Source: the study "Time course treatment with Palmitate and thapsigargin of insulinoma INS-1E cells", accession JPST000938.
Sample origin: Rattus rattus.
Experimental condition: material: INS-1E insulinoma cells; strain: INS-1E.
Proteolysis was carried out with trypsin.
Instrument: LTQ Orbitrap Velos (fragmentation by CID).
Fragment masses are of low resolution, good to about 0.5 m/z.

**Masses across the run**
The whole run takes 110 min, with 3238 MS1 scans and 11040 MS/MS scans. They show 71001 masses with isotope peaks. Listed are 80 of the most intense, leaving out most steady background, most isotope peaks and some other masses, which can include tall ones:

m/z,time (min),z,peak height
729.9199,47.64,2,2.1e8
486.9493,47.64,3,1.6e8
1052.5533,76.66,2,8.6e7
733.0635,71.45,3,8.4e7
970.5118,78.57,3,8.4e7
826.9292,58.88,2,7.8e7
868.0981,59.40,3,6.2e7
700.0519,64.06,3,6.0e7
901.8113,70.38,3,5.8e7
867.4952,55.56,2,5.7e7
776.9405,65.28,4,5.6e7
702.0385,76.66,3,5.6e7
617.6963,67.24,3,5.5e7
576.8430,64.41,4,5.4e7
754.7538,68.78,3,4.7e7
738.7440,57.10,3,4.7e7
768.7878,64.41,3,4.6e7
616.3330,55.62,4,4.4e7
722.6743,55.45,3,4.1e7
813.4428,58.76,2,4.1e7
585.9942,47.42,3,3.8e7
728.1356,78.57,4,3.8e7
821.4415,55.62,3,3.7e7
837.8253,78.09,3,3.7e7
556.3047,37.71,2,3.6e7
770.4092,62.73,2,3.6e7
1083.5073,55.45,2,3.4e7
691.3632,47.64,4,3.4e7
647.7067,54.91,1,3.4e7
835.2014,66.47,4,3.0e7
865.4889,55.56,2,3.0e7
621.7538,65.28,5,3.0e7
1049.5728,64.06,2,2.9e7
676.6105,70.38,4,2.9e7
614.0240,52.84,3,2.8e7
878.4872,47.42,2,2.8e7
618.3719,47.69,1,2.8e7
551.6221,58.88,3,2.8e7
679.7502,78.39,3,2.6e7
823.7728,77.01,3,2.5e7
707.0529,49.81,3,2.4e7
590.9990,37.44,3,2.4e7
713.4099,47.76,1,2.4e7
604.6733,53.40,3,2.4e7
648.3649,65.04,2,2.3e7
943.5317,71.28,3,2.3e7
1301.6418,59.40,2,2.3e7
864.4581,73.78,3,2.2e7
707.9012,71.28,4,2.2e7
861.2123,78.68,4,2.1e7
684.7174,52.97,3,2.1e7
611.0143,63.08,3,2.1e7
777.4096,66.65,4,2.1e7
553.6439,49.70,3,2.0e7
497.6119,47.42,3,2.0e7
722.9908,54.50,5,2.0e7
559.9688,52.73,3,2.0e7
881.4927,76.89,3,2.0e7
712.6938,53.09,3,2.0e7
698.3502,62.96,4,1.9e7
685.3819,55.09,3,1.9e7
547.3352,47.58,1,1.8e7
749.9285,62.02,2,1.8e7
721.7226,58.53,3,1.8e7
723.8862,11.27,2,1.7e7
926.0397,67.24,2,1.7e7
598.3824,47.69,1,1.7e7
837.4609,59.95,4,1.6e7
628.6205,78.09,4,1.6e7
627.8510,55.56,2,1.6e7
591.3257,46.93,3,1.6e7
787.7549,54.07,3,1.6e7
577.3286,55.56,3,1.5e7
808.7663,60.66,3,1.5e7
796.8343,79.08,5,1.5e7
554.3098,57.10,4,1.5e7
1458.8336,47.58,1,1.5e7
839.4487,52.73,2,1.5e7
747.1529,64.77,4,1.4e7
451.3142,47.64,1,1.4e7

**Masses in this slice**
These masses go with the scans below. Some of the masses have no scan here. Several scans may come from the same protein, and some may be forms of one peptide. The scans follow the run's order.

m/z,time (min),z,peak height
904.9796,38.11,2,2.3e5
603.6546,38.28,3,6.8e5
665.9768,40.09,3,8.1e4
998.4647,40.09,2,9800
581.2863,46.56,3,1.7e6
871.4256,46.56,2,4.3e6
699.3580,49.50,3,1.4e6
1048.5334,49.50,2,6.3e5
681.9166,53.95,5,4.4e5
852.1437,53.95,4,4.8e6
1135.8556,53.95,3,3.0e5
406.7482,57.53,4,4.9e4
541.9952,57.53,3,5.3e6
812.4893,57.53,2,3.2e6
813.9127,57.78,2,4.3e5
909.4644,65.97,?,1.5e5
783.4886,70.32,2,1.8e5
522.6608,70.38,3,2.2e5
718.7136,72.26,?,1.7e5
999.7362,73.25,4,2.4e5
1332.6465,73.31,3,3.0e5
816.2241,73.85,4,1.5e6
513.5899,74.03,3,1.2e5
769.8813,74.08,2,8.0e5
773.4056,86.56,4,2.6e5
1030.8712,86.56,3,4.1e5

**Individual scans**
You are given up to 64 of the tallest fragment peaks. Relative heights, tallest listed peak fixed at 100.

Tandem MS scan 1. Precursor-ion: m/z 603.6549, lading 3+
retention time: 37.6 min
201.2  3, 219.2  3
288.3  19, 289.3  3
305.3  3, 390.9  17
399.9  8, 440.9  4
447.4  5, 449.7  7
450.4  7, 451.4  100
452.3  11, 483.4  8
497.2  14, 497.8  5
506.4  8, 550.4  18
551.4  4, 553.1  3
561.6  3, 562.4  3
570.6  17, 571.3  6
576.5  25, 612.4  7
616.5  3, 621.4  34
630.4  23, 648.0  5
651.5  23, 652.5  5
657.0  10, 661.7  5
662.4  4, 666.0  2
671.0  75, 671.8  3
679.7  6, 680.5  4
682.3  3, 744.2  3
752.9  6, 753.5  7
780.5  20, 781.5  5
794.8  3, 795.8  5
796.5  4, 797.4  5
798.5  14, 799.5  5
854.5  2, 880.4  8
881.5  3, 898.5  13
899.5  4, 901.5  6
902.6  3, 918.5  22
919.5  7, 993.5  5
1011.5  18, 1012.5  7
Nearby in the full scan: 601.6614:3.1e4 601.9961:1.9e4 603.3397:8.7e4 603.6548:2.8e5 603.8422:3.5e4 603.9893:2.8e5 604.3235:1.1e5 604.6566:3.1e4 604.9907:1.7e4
Proposed peptide: (itraq8)-TM(ox)EDTLM(ox)TVK(itraq8) [0.99]
Source protein: Arfaptin-2 (Arfip2, Q6AY65, Rattus norvegicus)
Peak labels:
451.4	y(1)
671.0	b(9)-18^2
621.4	b(8)-18^2
630.4	b(8)^2
651.5	y(3)
780.5	y(4)-18
1011.5	b(6)
550.4	y(2)
798.5	y(4)
898.5	b(5)
452.3	y(1) iso1
399.9	y(4)^2
880.4	b(5)-18
652.5	y(3) iso1
797.4	b(4)
799.5	y(4) iso1
993.5	b(6)-18
899.5	b(5) iso1
551.4	y(2) iso1
881.5	b(5)-18 iso1
682.3	b(3)

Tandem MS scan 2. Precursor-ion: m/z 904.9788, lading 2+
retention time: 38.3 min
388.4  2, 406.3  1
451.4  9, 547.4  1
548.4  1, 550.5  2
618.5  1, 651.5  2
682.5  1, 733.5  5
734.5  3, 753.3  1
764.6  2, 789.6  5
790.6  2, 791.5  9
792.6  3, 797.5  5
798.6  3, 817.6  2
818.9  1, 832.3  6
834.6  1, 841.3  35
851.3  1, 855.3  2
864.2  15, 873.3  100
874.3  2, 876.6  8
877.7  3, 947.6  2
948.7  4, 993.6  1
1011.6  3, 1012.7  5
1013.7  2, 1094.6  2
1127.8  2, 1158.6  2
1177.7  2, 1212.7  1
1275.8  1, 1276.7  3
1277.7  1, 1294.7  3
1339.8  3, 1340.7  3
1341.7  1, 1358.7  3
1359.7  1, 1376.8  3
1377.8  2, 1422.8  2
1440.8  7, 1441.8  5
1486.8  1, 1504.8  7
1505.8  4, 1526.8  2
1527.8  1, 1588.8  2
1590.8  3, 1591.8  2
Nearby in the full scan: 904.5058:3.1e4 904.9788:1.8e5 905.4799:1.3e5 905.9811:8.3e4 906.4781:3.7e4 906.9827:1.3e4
Same neutral mass as scan 1, in a different charge state. Shared peaks include scan 1's b(4), b(6), y(1), y(2), y(3) and y(4).
Proposed peptide: (itraq8)-TM(ox)EDTLM(ox)TVK(itraq8) [0.90]
Source protein: Arfaptin-2 (Arfip2, Q6AY65, Rattus norvegicus)
Peak labels:
451.4	y(1)
797.5	b(4)
1012.7	y(6)
1011.6	b(6)
1358.7	b(9)
1340.7	b(9)-18
798.6	y(4)
651.5	y(3)
1013.7	y(6) iso1
550.5	y(2)
1158.6	b(7)
1341.7	b(9)-18 iso1
1359.7	b(9) iso1

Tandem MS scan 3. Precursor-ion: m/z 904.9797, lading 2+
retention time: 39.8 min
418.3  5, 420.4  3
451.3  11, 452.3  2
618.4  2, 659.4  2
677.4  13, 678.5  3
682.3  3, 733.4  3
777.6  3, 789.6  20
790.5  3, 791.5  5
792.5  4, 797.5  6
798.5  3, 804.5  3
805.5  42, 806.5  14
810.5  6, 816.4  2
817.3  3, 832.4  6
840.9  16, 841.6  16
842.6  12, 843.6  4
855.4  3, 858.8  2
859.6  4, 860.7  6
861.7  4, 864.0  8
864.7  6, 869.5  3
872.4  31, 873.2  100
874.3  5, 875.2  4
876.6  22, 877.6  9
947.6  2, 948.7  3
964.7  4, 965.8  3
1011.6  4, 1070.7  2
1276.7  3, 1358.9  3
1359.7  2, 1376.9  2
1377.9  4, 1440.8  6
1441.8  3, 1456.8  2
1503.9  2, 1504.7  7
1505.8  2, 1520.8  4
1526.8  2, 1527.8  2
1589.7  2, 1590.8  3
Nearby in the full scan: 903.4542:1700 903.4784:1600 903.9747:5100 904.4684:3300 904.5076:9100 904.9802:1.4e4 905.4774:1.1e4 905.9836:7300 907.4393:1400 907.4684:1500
The same precursor as scan 2. The peaks in common include that scan's b(4), b(6) and y(1).
Proposed peptide: (itraq8)-TM(ox)EDTLM(ox)TVK(itraq8) [0.90]
Source protein: Arfaptin-2 (Arfip2, Q6AY65, Rattus norvegicus)
Peak labels:
451.3	y(1)
797.5	b(4)
1011.6	b(6)
682.3	b(3)
452.3	y(1) iso1

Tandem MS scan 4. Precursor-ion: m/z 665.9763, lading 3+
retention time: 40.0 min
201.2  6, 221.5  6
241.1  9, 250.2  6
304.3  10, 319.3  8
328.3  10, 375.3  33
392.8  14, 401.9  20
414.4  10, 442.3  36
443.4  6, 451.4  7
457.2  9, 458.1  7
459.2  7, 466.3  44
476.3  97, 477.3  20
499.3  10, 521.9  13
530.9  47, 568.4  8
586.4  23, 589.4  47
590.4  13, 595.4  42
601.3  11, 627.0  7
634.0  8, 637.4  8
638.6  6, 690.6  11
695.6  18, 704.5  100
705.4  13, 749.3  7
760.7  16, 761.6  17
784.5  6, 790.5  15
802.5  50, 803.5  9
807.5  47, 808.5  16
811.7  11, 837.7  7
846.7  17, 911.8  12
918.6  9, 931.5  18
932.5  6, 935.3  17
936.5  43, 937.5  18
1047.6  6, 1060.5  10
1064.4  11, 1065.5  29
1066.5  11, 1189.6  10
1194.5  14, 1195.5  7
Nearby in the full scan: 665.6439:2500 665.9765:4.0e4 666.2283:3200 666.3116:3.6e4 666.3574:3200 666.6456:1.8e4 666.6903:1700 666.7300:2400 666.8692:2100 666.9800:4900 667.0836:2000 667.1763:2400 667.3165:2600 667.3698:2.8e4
Proposed peptide: (itraq8)-HGSSEEEEW(diox)LTAER [0.90]
Source protein: ubiquitinyl hydrolase 1 (Usp9x, A0A0G2K2C7, Rattus norvegicus)
Peak labels:
704.5	b(9)^2
476.3	y(4)
802.5	b(5)
589.4	y(5)
807.5	y(6)
530.9	b(7)^2
466.3	b(6)^2
936.5	y(7)
595.4	b(8)^2
442.3	b(1)
375.3	y(3)
1065.5	y(8)
586.4	b(3)
401.9	b(5)^2
477.3	y(4) iso1
695.6	b(9)-18^2
937.5	y(7) iso1
931.5	b(6)
808.5	y(6) iso1
790.5	y(6)-17
1194.5	y(9)
521.9	b(7)-18^2
590.4	y(5) iso1
911.8	b(13)^2
811.7	b(11)^2
1066.5	y(8) iso1
414.4	a(1)
1060.5	b(7)
499.3	b(2)
304.3	y(2)
1189.6	b(8)
803.5	b(5) iso1
568.4	b(3)-18
459.2	y(4)-17
749.3	y(12)^2
1195.5	y(9) iso1
784.5	b(5)-18
1047.6	y(8)-18
932.5	b(6) iso1
443.4	b(1) iso1
250.2	b(2)^2

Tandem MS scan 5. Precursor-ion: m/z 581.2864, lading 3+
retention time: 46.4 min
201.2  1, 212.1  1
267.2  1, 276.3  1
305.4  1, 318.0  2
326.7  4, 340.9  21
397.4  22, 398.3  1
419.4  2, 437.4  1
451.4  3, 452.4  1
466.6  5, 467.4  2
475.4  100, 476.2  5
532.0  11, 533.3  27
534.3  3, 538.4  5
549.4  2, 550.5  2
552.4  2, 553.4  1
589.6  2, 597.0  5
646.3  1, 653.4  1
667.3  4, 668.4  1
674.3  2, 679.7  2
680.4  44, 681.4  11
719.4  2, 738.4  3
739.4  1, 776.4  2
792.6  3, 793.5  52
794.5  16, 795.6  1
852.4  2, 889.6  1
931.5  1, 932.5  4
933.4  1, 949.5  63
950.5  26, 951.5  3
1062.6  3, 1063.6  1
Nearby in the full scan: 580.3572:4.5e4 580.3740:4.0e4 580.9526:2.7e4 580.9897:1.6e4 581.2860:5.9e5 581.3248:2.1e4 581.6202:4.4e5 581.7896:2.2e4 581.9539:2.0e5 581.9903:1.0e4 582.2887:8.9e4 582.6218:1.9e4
Proposed peptide: (itraq8)-NNFLPNADM(ox)ETR [0.99]
Source protein: ubiquitinyl hydrolase 1 (Usp9x, A0A0G2K2C7, Rattus norvegicus)
Peak labels:
475.4	y(8)^2
949.5	y(8)
793.5	b(4)
680.4	b(3)
533.3	b(2)
950.5	y(8) iso1
397.4	b(4)^2
340.9	b(3)^2
794.5	b(4) iso1
681.4	b(3) iso1
532.0	y(9)^2
538.4	b(7)^2
667.3	y(5)
932.5	y(8)-17
1062.6	y(9)
738.4	y(6)
852.4	y(7)
933.4	y(8)-17 iso1
668.4	y(5) iso1
1063.6	y(9) iso1
739.4	y(6) iso1

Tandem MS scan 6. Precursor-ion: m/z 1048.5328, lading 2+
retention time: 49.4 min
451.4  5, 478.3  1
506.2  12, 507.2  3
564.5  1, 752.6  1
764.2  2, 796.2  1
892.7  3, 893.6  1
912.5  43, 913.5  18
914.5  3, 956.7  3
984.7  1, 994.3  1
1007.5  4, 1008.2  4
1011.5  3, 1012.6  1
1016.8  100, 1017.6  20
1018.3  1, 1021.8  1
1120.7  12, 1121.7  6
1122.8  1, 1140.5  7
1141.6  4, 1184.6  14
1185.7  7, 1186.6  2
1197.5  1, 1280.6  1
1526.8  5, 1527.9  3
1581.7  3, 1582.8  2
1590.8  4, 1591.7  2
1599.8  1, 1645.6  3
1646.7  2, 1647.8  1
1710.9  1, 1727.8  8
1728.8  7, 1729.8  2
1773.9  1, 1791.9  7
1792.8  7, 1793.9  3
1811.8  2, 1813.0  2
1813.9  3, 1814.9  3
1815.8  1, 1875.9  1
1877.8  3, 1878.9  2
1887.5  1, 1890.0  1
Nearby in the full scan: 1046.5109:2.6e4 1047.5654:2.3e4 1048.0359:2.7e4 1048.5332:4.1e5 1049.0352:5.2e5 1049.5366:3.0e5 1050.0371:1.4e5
Proposed peptide: (ac)-SYGRPPPDVEGM(ox)TSLK(itraq8) [0.99]
Source protein: Serine/arginine-rich splicing factor 2 (Srsf2, Q6PDU1, Rattus norvegicus)
Peak labels:
912.5	b(8)
913.5	b(8) iso1
1184.6	y(8)
506.2	b(4)
1185.7	y(8) iso1
1140.5	b(10)
451.4	y(1)
1590.8	y(12)
1141.6	b(10) iso1
1645.6	b(15)
507.2	b(4) iso1
1011.5	b(9)
956.7	y(6)
1591.7	y(12) iso1
1646.7	b(15) iso1
1197.5	b(11)
1012.6	b(9) iso1

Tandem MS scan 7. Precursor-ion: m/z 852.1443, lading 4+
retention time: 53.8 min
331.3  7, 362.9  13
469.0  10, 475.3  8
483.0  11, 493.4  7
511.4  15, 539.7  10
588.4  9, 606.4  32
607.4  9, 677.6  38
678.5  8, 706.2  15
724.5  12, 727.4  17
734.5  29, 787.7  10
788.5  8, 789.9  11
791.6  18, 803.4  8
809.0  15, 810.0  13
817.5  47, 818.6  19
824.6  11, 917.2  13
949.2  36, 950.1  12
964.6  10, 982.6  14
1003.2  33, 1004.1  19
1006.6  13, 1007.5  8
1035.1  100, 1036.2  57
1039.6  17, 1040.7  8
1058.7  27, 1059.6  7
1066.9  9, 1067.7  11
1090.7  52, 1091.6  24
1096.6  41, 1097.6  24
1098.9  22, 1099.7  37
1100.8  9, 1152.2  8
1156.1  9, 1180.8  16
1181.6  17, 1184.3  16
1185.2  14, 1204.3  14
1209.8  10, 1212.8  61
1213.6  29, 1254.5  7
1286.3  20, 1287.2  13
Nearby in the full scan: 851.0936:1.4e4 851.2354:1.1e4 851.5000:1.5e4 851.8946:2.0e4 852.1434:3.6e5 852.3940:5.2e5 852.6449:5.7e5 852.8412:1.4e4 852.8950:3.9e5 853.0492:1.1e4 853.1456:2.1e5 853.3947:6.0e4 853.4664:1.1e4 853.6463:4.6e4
Proposed peptide: (itraq8)-STLAGTFGGLQGDNAHEM(ox)ENSEDTYERR [0.99]
Source protein: GTP-binding protein REM 2 (Rem2, Q9WTY2, Rattus norvegicus)
Peak labels:
1035.1	y(17)^2
1212.8	y(21)^2
817.5	b(6)-18
1096.6	b(9)
677.6	b(4)
949.2	y(15)^2
606.4	b(3)
734.5	b(5)
1097.6	b(9) iso1
1286.3	y(22)^2
818.6	b(6)-18 iso1
1039.6	b(8)
1184.3	y(20)^2
809.0	y(21)^3
982.6	b(7)
1006.6	y(16)^2
362.9	y(5)^2
724.5	y(5)
964.6	b(7)-18
1209.8	b(10)
607.4	b(3) iso1
588.4	b(3)-18
678.5	b(4) iso1
475.3	b(2)-18
1040.7	b(8) iso1
493.4	b(2)
331.3	y(2)

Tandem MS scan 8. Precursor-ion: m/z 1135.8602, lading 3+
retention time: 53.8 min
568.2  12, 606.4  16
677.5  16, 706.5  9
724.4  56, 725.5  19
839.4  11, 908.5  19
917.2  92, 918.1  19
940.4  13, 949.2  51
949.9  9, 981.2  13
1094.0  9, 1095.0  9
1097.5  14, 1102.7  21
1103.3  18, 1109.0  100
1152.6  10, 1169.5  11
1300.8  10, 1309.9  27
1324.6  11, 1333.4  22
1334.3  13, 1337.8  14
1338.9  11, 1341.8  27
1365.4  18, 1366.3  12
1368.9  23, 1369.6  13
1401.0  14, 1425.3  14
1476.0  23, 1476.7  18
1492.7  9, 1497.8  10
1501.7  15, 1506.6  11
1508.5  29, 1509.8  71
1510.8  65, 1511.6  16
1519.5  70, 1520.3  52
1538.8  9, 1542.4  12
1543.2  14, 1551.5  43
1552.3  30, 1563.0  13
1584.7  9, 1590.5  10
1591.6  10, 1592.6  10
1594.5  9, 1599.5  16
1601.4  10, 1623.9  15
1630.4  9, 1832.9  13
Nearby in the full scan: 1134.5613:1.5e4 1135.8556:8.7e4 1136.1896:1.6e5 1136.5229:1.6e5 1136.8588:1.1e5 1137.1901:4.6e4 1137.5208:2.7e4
The same neutral mass as scan 7, at another charge and at about the same time. Recurring here: scan 7's b(3), b(4), y(5) and y(15)^2.
Proposed peptide: (itraq8)-STLAGTFGGLQGDNAHEM(ox)ENSEDTYERR [0.90]
Source protein: GTP-binding protein REM 2 (Rem2, Q9WTY2, Rattus norvegicus)
Peak labels:
1509.8	b(13)
1510.8	b(13) iso1
724.4	y(5)
949.2	y(15)^2
1341.8	b(23)^2
725.5	y(5) iso1
1365.4	y(24)^2
677.5	b(4)
606.4	b(3)
1623.9	b(14)
1337.8	b(11)
1401.0	y(25)^2
981.2	b(17)^2
1338.9	b(11) iso1
839.4	y(6)
1169.5	y(9)
1152.6	y(9)-17
706.5	y(5)-18 or a(5)
1492.7	b(13)-17

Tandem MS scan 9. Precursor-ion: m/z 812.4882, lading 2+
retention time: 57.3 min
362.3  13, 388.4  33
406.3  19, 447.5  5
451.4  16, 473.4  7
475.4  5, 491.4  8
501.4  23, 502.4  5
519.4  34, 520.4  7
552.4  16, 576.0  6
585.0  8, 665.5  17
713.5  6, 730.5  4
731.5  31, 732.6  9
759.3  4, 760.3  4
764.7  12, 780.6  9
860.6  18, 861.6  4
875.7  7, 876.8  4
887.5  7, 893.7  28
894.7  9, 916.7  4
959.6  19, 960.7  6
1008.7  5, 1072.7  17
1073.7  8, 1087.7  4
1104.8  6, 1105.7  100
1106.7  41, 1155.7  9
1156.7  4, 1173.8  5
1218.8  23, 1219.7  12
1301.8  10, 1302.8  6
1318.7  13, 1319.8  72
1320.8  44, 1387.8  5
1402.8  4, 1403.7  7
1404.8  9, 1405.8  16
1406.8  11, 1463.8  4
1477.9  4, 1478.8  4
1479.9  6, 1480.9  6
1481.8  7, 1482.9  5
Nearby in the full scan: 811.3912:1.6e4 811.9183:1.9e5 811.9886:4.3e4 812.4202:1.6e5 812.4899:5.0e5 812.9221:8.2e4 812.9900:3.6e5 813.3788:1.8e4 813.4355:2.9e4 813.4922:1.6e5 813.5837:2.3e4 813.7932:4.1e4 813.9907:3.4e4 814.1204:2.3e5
Proposed peptide: (itraq8)-TLPDEVLTK(itraq8) [0.99]
Source protein: Apoptosis inhibitor 5 (Api5, B1WC49, Rattus norvegicus)
Peak labels:
1105.7	y(7)
1106.7	y(7) iso1
519.4	b(2)
731.5	b(4)
893.7	y(5)
501.4	b(2)-18
1218.8	y(8)
406.3	b(1)
959.6	b(6)
860.6	b(5)
665.5	y(3)
1072.7	b(7)
451.4	y(1)
552.4	y(2)
1219.7	y(8) iso1
764.7	y(4)
894.7	y(5) iso1
732.6	b(4) iso1
1155.7	b(8)-18
1073.7	b(7) iso1
491.4	a(2)
520.4	b(2) iso1
875.7	y(5)-18
960.7	b(6) iso1
713.5	b(4)-18
1173.8	b(8)
447.5	y(5)^2
1008.7	y(6)
861.6	b(5) iso1
876.8	y(5)-18 iso1
1087.7	y(7)-18

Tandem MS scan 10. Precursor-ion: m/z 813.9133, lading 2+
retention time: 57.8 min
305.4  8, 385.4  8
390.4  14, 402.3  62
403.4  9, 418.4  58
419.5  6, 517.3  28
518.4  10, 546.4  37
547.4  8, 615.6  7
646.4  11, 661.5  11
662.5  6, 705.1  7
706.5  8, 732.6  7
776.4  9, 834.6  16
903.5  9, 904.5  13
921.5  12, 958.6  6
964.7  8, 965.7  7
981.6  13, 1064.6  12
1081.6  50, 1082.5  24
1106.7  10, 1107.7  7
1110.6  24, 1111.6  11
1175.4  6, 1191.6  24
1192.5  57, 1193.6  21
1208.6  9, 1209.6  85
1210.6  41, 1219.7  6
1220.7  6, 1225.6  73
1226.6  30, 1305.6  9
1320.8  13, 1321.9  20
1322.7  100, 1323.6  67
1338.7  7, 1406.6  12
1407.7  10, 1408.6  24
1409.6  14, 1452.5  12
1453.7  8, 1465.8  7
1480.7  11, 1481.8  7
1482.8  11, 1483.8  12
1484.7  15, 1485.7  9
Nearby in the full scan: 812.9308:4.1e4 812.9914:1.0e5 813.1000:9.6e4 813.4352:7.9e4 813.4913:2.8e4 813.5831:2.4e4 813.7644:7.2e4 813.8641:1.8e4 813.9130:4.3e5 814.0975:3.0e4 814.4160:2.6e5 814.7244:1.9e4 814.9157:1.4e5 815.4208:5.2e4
Proposed peptide: (itraq8)-IWTESSTDDLR [0.70]
Source protein: Transcriptional repressor GATA binding 1 (Trps1, A0ABK0M5P6, Rattus norvegicus), if the peptide is right
Peak labels:
1209.6	y(10)
418.4	b(1)
1192.5	y(10)-17
1210.6	y(10) iso1
1191.6	y(10)-18
1193.6	y(10)-17 iso1
834.6	b(4)
390.4	a(1)
904.5	y(8)-18
921.5	b(5)
776.4	y(7)-17
903.5	b(5)-18
706.5	y(6)
385.4	y(3)-18
419.5	b(1) iso1

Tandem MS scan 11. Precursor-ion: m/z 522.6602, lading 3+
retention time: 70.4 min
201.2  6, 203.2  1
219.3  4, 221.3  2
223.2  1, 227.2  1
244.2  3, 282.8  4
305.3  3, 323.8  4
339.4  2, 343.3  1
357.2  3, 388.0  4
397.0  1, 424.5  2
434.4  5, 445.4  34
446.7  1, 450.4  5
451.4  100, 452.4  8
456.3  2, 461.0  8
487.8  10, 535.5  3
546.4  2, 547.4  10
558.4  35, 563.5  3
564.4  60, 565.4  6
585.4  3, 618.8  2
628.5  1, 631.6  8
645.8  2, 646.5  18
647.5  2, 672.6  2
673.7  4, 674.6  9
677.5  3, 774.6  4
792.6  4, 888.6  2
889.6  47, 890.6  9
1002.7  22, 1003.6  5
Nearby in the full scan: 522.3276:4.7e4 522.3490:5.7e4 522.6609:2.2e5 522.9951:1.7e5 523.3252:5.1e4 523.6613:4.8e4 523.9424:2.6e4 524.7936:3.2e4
Proposed peptide: (itraq8)-ELVQDLLK(itraq8) [0.95]
Source protein: SEC24 homolog A, COPII coat complex component (Sec24a, D3ZZA8, Rattus norvegicus)
Peak labels:
451.4	y(1)
564.4	y(2)
889.6	b(5)
558.4	b(7)^2
445.4	b(5)^2
1002.7	b(6)
646.5	b(3)
547.4	b(2)
890.6	b(5) iso1
461.0	y(5)^2
452.4	y(1) iso1
565.4	y(2) iso1
1003.6	b(6) iso1
792.6	y(4)
282.8	y(2)^2
774.6	b(4)
677.5	y(3)
647.5	b(3) iso1
339.4	y(3)^2

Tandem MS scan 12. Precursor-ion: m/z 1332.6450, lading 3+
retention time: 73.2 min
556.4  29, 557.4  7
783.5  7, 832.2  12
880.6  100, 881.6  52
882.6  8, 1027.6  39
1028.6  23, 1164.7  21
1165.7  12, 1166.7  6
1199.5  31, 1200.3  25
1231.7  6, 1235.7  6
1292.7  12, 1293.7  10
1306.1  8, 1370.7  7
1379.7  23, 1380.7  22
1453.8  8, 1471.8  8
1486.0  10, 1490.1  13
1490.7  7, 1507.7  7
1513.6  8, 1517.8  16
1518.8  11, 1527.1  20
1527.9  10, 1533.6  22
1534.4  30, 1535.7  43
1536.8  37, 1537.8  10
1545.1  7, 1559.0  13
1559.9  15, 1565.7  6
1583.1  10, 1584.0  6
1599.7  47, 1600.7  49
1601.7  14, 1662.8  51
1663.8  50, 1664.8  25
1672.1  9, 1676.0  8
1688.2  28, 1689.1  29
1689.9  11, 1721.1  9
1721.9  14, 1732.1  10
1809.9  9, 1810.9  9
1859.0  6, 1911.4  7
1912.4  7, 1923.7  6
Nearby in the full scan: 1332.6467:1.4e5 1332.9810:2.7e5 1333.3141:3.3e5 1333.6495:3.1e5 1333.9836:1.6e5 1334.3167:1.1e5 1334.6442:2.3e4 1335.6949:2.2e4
Proposed peptide: (ac)-M(ox)DETSPLVSPERAQPPEYTFPSVSGAHFPQVPGGAVR [0.99]
Source protein: Phosphatidylinositol 4-kinase type 2-alpha (Pi4k2a, Q99M64, Rattus norvegicus)
Peak labels:
880.6	y(9)
881.6	y(9) iso1
1662.8	y(17)
1663.8	y(17) iso1
1600.7	b(14) iso1
1599.7	b(14)
1027.6	y(10)
1199.5	y(23)^2
556.4	y(6)
1688.2	y(32)^2
1379.7	y(14)
1028.6	y(10) iso1
1533.6	y(29)^2
1380.7	y(14) iso1
1164.7	y(11)
1559.0	b(28)^2
1490.1	y(28)^2
832.2	b(7) or y(17)^2
1292.7	y(13)
1165.7	y(11) iso1
1583.1	y(30)^2
1293.7	y(13) iso1
1809.9	y(18)
1721.1	b(31)^2
1810.9	y(18) iso1
1453.8	b(13)-18
1471.8	b(13)
783.5	y(8)
1911.4	b(36)^2
557.4	y(6) iso1
1235.7	y(12)
1565.7	y(16)

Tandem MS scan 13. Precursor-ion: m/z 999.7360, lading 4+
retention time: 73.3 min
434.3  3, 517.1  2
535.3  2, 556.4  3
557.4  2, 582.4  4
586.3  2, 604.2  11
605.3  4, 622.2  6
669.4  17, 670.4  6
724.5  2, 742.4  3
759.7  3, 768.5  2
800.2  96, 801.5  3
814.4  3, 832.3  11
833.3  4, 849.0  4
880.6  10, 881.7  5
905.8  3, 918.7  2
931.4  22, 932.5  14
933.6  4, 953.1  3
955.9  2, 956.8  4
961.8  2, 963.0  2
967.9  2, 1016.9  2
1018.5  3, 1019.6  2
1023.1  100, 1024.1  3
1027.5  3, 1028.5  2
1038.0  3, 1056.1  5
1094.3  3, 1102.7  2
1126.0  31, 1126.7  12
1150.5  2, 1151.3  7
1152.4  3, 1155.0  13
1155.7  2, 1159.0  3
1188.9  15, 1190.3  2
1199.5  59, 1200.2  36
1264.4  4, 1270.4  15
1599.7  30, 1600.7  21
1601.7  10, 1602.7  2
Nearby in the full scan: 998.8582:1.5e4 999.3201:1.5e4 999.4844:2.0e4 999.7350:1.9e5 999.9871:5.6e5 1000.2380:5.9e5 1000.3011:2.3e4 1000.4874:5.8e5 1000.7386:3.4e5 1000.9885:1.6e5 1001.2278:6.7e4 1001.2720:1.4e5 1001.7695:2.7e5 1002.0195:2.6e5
The same neutral mass as scan 12, at another charge and at about the same time. The peaks in common include scan 12's b(14), y(6), y(9), y(10) and y(23)^2.
Proposed peptide: (ac)-M(ox)DETSPLVSPERAQPPEYTFPSVSGAHFPQVPGGAVR [0.90]
Source protein: Phosphatidylinositol 4-kinase type 2-alpha (Pi4k2a, Q99M64, Rattus norvegicus)
Peak labels:
800.2	b(14)^2 or y(23)^3
1199.5	y(23)^2
1126.0	y(32)^3
1599.7	b(14)
931.4	b(8)
1600.7	b(14) iso1
932.5	b(8) iso1
1155.0	y(33)^3
604.2	b(5)-18 or y(18)^3
832.3	b(7)
880.6	y(9)
622.2	b(5)
881.7	y(9) iso1
833.3	b(7) iso1
849.0	b(15)^2
556.4	y(6)
1038.0	y(20)^2
1018.5	b(9)
434.3	b(3)
905.8	y(18)^2
1027.5	y(10)
955.9	y(19)^2
1019.6	b(9) iso1
1150.5	y(22)^2

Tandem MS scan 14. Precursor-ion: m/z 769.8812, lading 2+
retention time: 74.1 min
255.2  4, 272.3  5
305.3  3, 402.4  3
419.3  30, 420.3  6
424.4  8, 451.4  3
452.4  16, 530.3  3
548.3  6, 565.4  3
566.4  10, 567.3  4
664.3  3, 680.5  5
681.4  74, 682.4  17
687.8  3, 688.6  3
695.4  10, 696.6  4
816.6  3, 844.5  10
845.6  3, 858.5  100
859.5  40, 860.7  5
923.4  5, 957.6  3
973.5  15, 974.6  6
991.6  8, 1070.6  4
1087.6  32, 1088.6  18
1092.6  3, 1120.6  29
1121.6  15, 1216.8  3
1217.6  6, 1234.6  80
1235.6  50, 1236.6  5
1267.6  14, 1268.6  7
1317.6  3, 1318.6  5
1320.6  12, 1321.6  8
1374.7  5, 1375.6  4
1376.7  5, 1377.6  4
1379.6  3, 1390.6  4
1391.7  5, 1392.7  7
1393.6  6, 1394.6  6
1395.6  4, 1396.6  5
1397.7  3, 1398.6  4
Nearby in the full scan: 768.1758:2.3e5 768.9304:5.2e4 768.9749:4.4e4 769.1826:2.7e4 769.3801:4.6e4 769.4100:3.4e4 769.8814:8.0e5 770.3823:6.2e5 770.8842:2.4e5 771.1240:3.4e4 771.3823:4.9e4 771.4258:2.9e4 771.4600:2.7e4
Proposed peptide: (itraq8)-FNDYFEFPR [0.99]
Source protein: ubiquitinyl hydrolase 1 (Usp9x, A0A0G2K2C7, Rattus norvegicus)
Peak labels:
858.5	y(6)
681.4	b(3)
859.5	y(6) iso1
1087.6	y(8)
419.3	y(3)
1120.6	b(6)
1088.6	y(8) iso1
682.4	b(3) iso1
452.4	b(1)
1121.6	b(6) iso1
973.5	y(7)
1267.6	b(7)
566.4	b(2)
844.5	b(4)
695.4	y(5)
424.4	a(1)
991.6	b(5)
1268.6	b(7) iso1
420.3	y(3) iso1
272.3	y(2)
255.2	y(2)-17
696.6	y(5) iso1
1070.6	y(8)-17
567.3	b(2) iso1
664.3	b(3)-17
816.6	a(4)
1092.6	a(6)
530.3	y(4)-18
845.6	b(4) iso1

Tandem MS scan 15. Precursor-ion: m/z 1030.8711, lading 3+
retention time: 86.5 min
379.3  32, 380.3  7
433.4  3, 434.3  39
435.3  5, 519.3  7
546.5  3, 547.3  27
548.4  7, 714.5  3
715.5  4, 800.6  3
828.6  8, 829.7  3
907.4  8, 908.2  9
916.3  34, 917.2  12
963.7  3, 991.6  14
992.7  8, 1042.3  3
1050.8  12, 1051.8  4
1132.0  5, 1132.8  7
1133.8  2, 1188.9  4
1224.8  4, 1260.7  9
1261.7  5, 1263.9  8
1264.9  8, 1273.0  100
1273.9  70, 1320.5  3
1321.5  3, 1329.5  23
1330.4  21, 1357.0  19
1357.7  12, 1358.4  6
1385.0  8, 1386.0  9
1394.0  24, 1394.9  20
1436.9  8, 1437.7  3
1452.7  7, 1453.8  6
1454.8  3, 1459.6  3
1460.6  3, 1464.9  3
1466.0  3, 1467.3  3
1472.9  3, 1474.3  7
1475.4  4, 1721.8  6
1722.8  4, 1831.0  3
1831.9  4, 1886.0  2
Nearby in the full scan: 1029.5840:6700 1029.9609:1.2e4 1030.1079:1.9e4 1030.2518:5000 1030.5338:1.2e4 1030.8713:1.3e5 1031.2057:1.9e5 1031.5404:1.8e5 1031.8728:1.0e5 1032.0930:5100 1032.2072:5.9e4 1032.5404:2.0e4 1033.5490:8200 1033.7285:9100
Proposed peptide: (itraq8)-EIPALYPGDQLLGYC(cam)SLFRVDGFR [0.90]
Source protein: von Willebrand factor A domain containing 5B2 (Vwa5b2, D4A7U5, Rattus norvegicus)
Peak labels:
1273.0	y(22)^2
434.3	b(1)
916.3	y(15)^2
379.3	y(3)
547.3	b(2)
1329.5	y(23)^2
1357.0	b(21)^2
991.6	b(6)
1050.8	y(18)^2
1260.7	b(9)
1263.9	y(22)-18^2
828.6	b(5)
548.4	b(2) iso1
380.3	y(3) iso1
519.3	a(2)
1261.7	b(9) iso1
435.3	b(1) iso1
1132.0	y(19)^2
1188.9	y(20)^2
715.5	b(4)
1831.9	y(15) iso1
829.7	b(5) iso1
1831.0	y(15)
800.6	a(5)

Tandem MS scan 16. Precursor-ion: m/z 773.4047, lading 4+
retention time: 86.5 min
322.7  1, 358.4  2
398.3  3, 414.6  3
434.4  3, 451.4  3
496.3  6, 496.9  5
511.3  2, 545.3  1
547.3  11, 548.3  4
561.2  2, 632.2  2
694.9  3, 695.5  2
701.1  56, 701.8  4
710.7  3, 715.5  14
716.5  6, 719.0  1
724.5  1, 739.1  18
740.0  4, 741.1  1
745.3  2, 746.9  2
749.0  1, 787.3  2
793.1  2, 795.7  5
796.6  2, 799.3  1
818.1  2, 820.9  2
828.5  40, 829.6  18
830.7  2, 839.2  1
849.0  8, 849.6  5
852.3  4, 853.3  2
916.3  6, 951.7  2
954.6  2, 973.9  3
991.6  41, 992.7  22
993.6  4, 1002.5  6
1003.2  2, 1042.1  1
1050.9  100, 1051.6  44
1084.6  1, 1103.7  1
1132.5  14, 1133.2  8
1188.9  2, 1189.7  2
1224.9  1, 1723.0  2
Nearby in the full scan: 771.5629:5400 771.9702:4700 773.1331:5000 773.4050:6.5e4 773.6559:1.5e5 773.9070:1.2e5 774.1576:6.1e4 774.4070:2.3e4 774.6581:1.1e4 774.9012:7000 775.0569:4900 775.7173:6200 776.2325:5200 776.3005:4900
Same neutral mass as scan 15, in a different charge state and at about the same time. The peaks in common include that scan's b(2), b(4), b(5), b(6), y(15)^2, y(18)^2, y(19)^2 and y(20)^2.
Proposed peptide: (itraq8)-EIPALYPGDQLLGYC(cam)SLFRVDGFR [0.99]
Source protein: von Willebrand factor A domain containing 5B2 (Vwa5b2, D4A7U5, Rattus norvegicus)
Peak labels:
1050.9	y(18)^2
701.1	y(18)^3
991.6	b(6)
828.5	b(5)
992.7	b(6) iso1
739.1	y(12)^2
829.6	b(5) iso1
715.5	b(4)
1132.5	y(19)^2
547.3	b(2)
849.0	y(22)^3
716.5	b(4) iso1
916.3	y(15)^2
1002.5	y(17)^2
795.7	y(13)^2
852.3	y(14)^2
548.3	b(2) iso1
434.4	b(1)
710.7	y(11)^2
1188.9	y(20)^2

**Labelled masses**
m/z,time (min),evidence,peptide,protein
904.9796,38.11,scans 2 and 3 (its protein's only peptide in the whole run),(itraq8)-TM(ox)EDTLM(ox)TVK(itraq8),Arfip2 (rests on one peptide)
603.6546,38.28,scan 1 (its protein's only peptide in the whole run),(itraq8)-TM(ox)EDTLM(ox)TVK(itraq8),Arfip2 (rests on one peptide)
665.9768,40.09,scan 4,(itraq8)-HGSSEEEEW(diox)LTAER,Usp9x
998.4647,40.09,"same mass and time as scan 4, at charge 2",(itraq8)-HGSSEEEEW(diox)LTAER,Usp9x
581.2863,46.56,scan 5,(itraq8)-NNFLPNADM(ox)ETR,Usp9x
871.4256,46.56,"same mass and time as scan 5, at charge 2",(itraq8)-NNFLPNADM(ox)ETR,Usp9x
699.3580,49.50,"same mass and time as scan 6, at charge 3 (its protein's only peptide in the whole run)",(ac)-SYGRPPPDVEGM(ox)TSLK(itraq8),Srsf2 (rests on one peptide)
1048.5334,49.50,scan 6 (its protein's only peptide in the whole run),(ac)-SYGRPPPDVEGM(ox)TSLK(itraq8),Srsf2 (rests on one peptide)
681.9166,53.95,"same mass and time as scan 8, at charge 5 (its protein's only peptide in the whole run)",(itraq8)-STLAGTFGGLQGDNAHEM(ox)ENSEDTYERR,Rem2 (rests on one peptide)
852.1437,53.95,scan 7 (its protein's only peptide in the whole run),(itraq8)-STLAGTFGGLQGDNAHEM(ox)ENSEDTYERR,Rem2 (rests on one peptide)
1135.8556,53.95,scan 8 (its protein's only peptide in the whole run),(itraq8)-STLAGTFGGLQGDNAHEM(ox)ENSEDTYERR,Rem2 (rests on one peptide)
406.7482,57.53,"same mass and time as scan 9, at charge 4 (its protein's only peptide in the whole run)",(itraq8)-TLPDEVLTK(itraq8),Api5 (rests on one peptide)
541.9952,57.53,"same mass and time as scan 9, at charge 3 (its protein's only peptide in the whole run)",(itraq8)-TLPDEVLTK(itraq8),Api5 (rests on one peptide)
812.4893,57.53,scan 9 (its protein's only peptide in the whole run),(itraq8)-TLPDEVLTK(itraq8),Api5 (rests on one peptide)
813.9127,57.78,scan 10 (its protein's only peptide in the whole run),(itraq8)-IWTESSTDDLR (uncertain),"Trps1, if the peptide is right (rests on one peptide)"
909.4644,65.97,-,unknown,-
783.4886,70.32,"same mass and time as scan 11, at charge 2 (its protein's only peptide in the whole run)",(itraq8)-ELVQDLLK(itraq8),Sec24a (rests on one peptide)
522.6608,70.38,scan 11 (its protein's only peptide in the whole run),(itraq8)-ELVQDLLK(itraq8),Sec24a (rests on one peptide)
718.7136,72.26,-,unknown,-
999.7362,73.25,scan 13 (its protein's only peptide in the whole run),(ac)-M(ox)DETSPLVSPERAQPPEYTFPSVSGAHFPQVPGGAVR,Pi4k2a (rests on one peptide)
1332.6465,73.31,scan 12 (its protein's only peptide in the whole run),(ac)-M(ox)DETSPLVSPERAQPPEYTFPSVSGAHFPQVPGGAVR,Pi4k2a (rests on one peptide)
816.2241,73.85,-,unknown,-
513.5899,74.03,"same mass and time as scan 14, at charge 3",(itraq8)-FNDYFEFPR,Usp9x
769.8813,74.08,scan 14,(itraq8)-FNDYFEFPR,Usp9x
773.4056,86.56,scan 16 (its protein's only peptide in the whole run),(itraq8)-EIPALYPGDQLLGYC(cam)SLFRVDGFR,Vwa5b2 (rests on one peptide)
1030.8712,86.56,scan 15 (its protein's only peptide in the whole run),(itraq8)-EIPALYPGDQLLGYC(cam)SLFRVDGFR,Vwa5b2 (rests on one peptide)

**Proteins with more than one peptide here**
- Scans 4, 5 and 14: 3 peptides of ubiquitinyl hydrolase 1 (Usp9x, A0A0G2K2C7, Rattus norvegicus). These scans cover residues 372-385, 1138-1149 and 1817-1825 of its 2559 residues.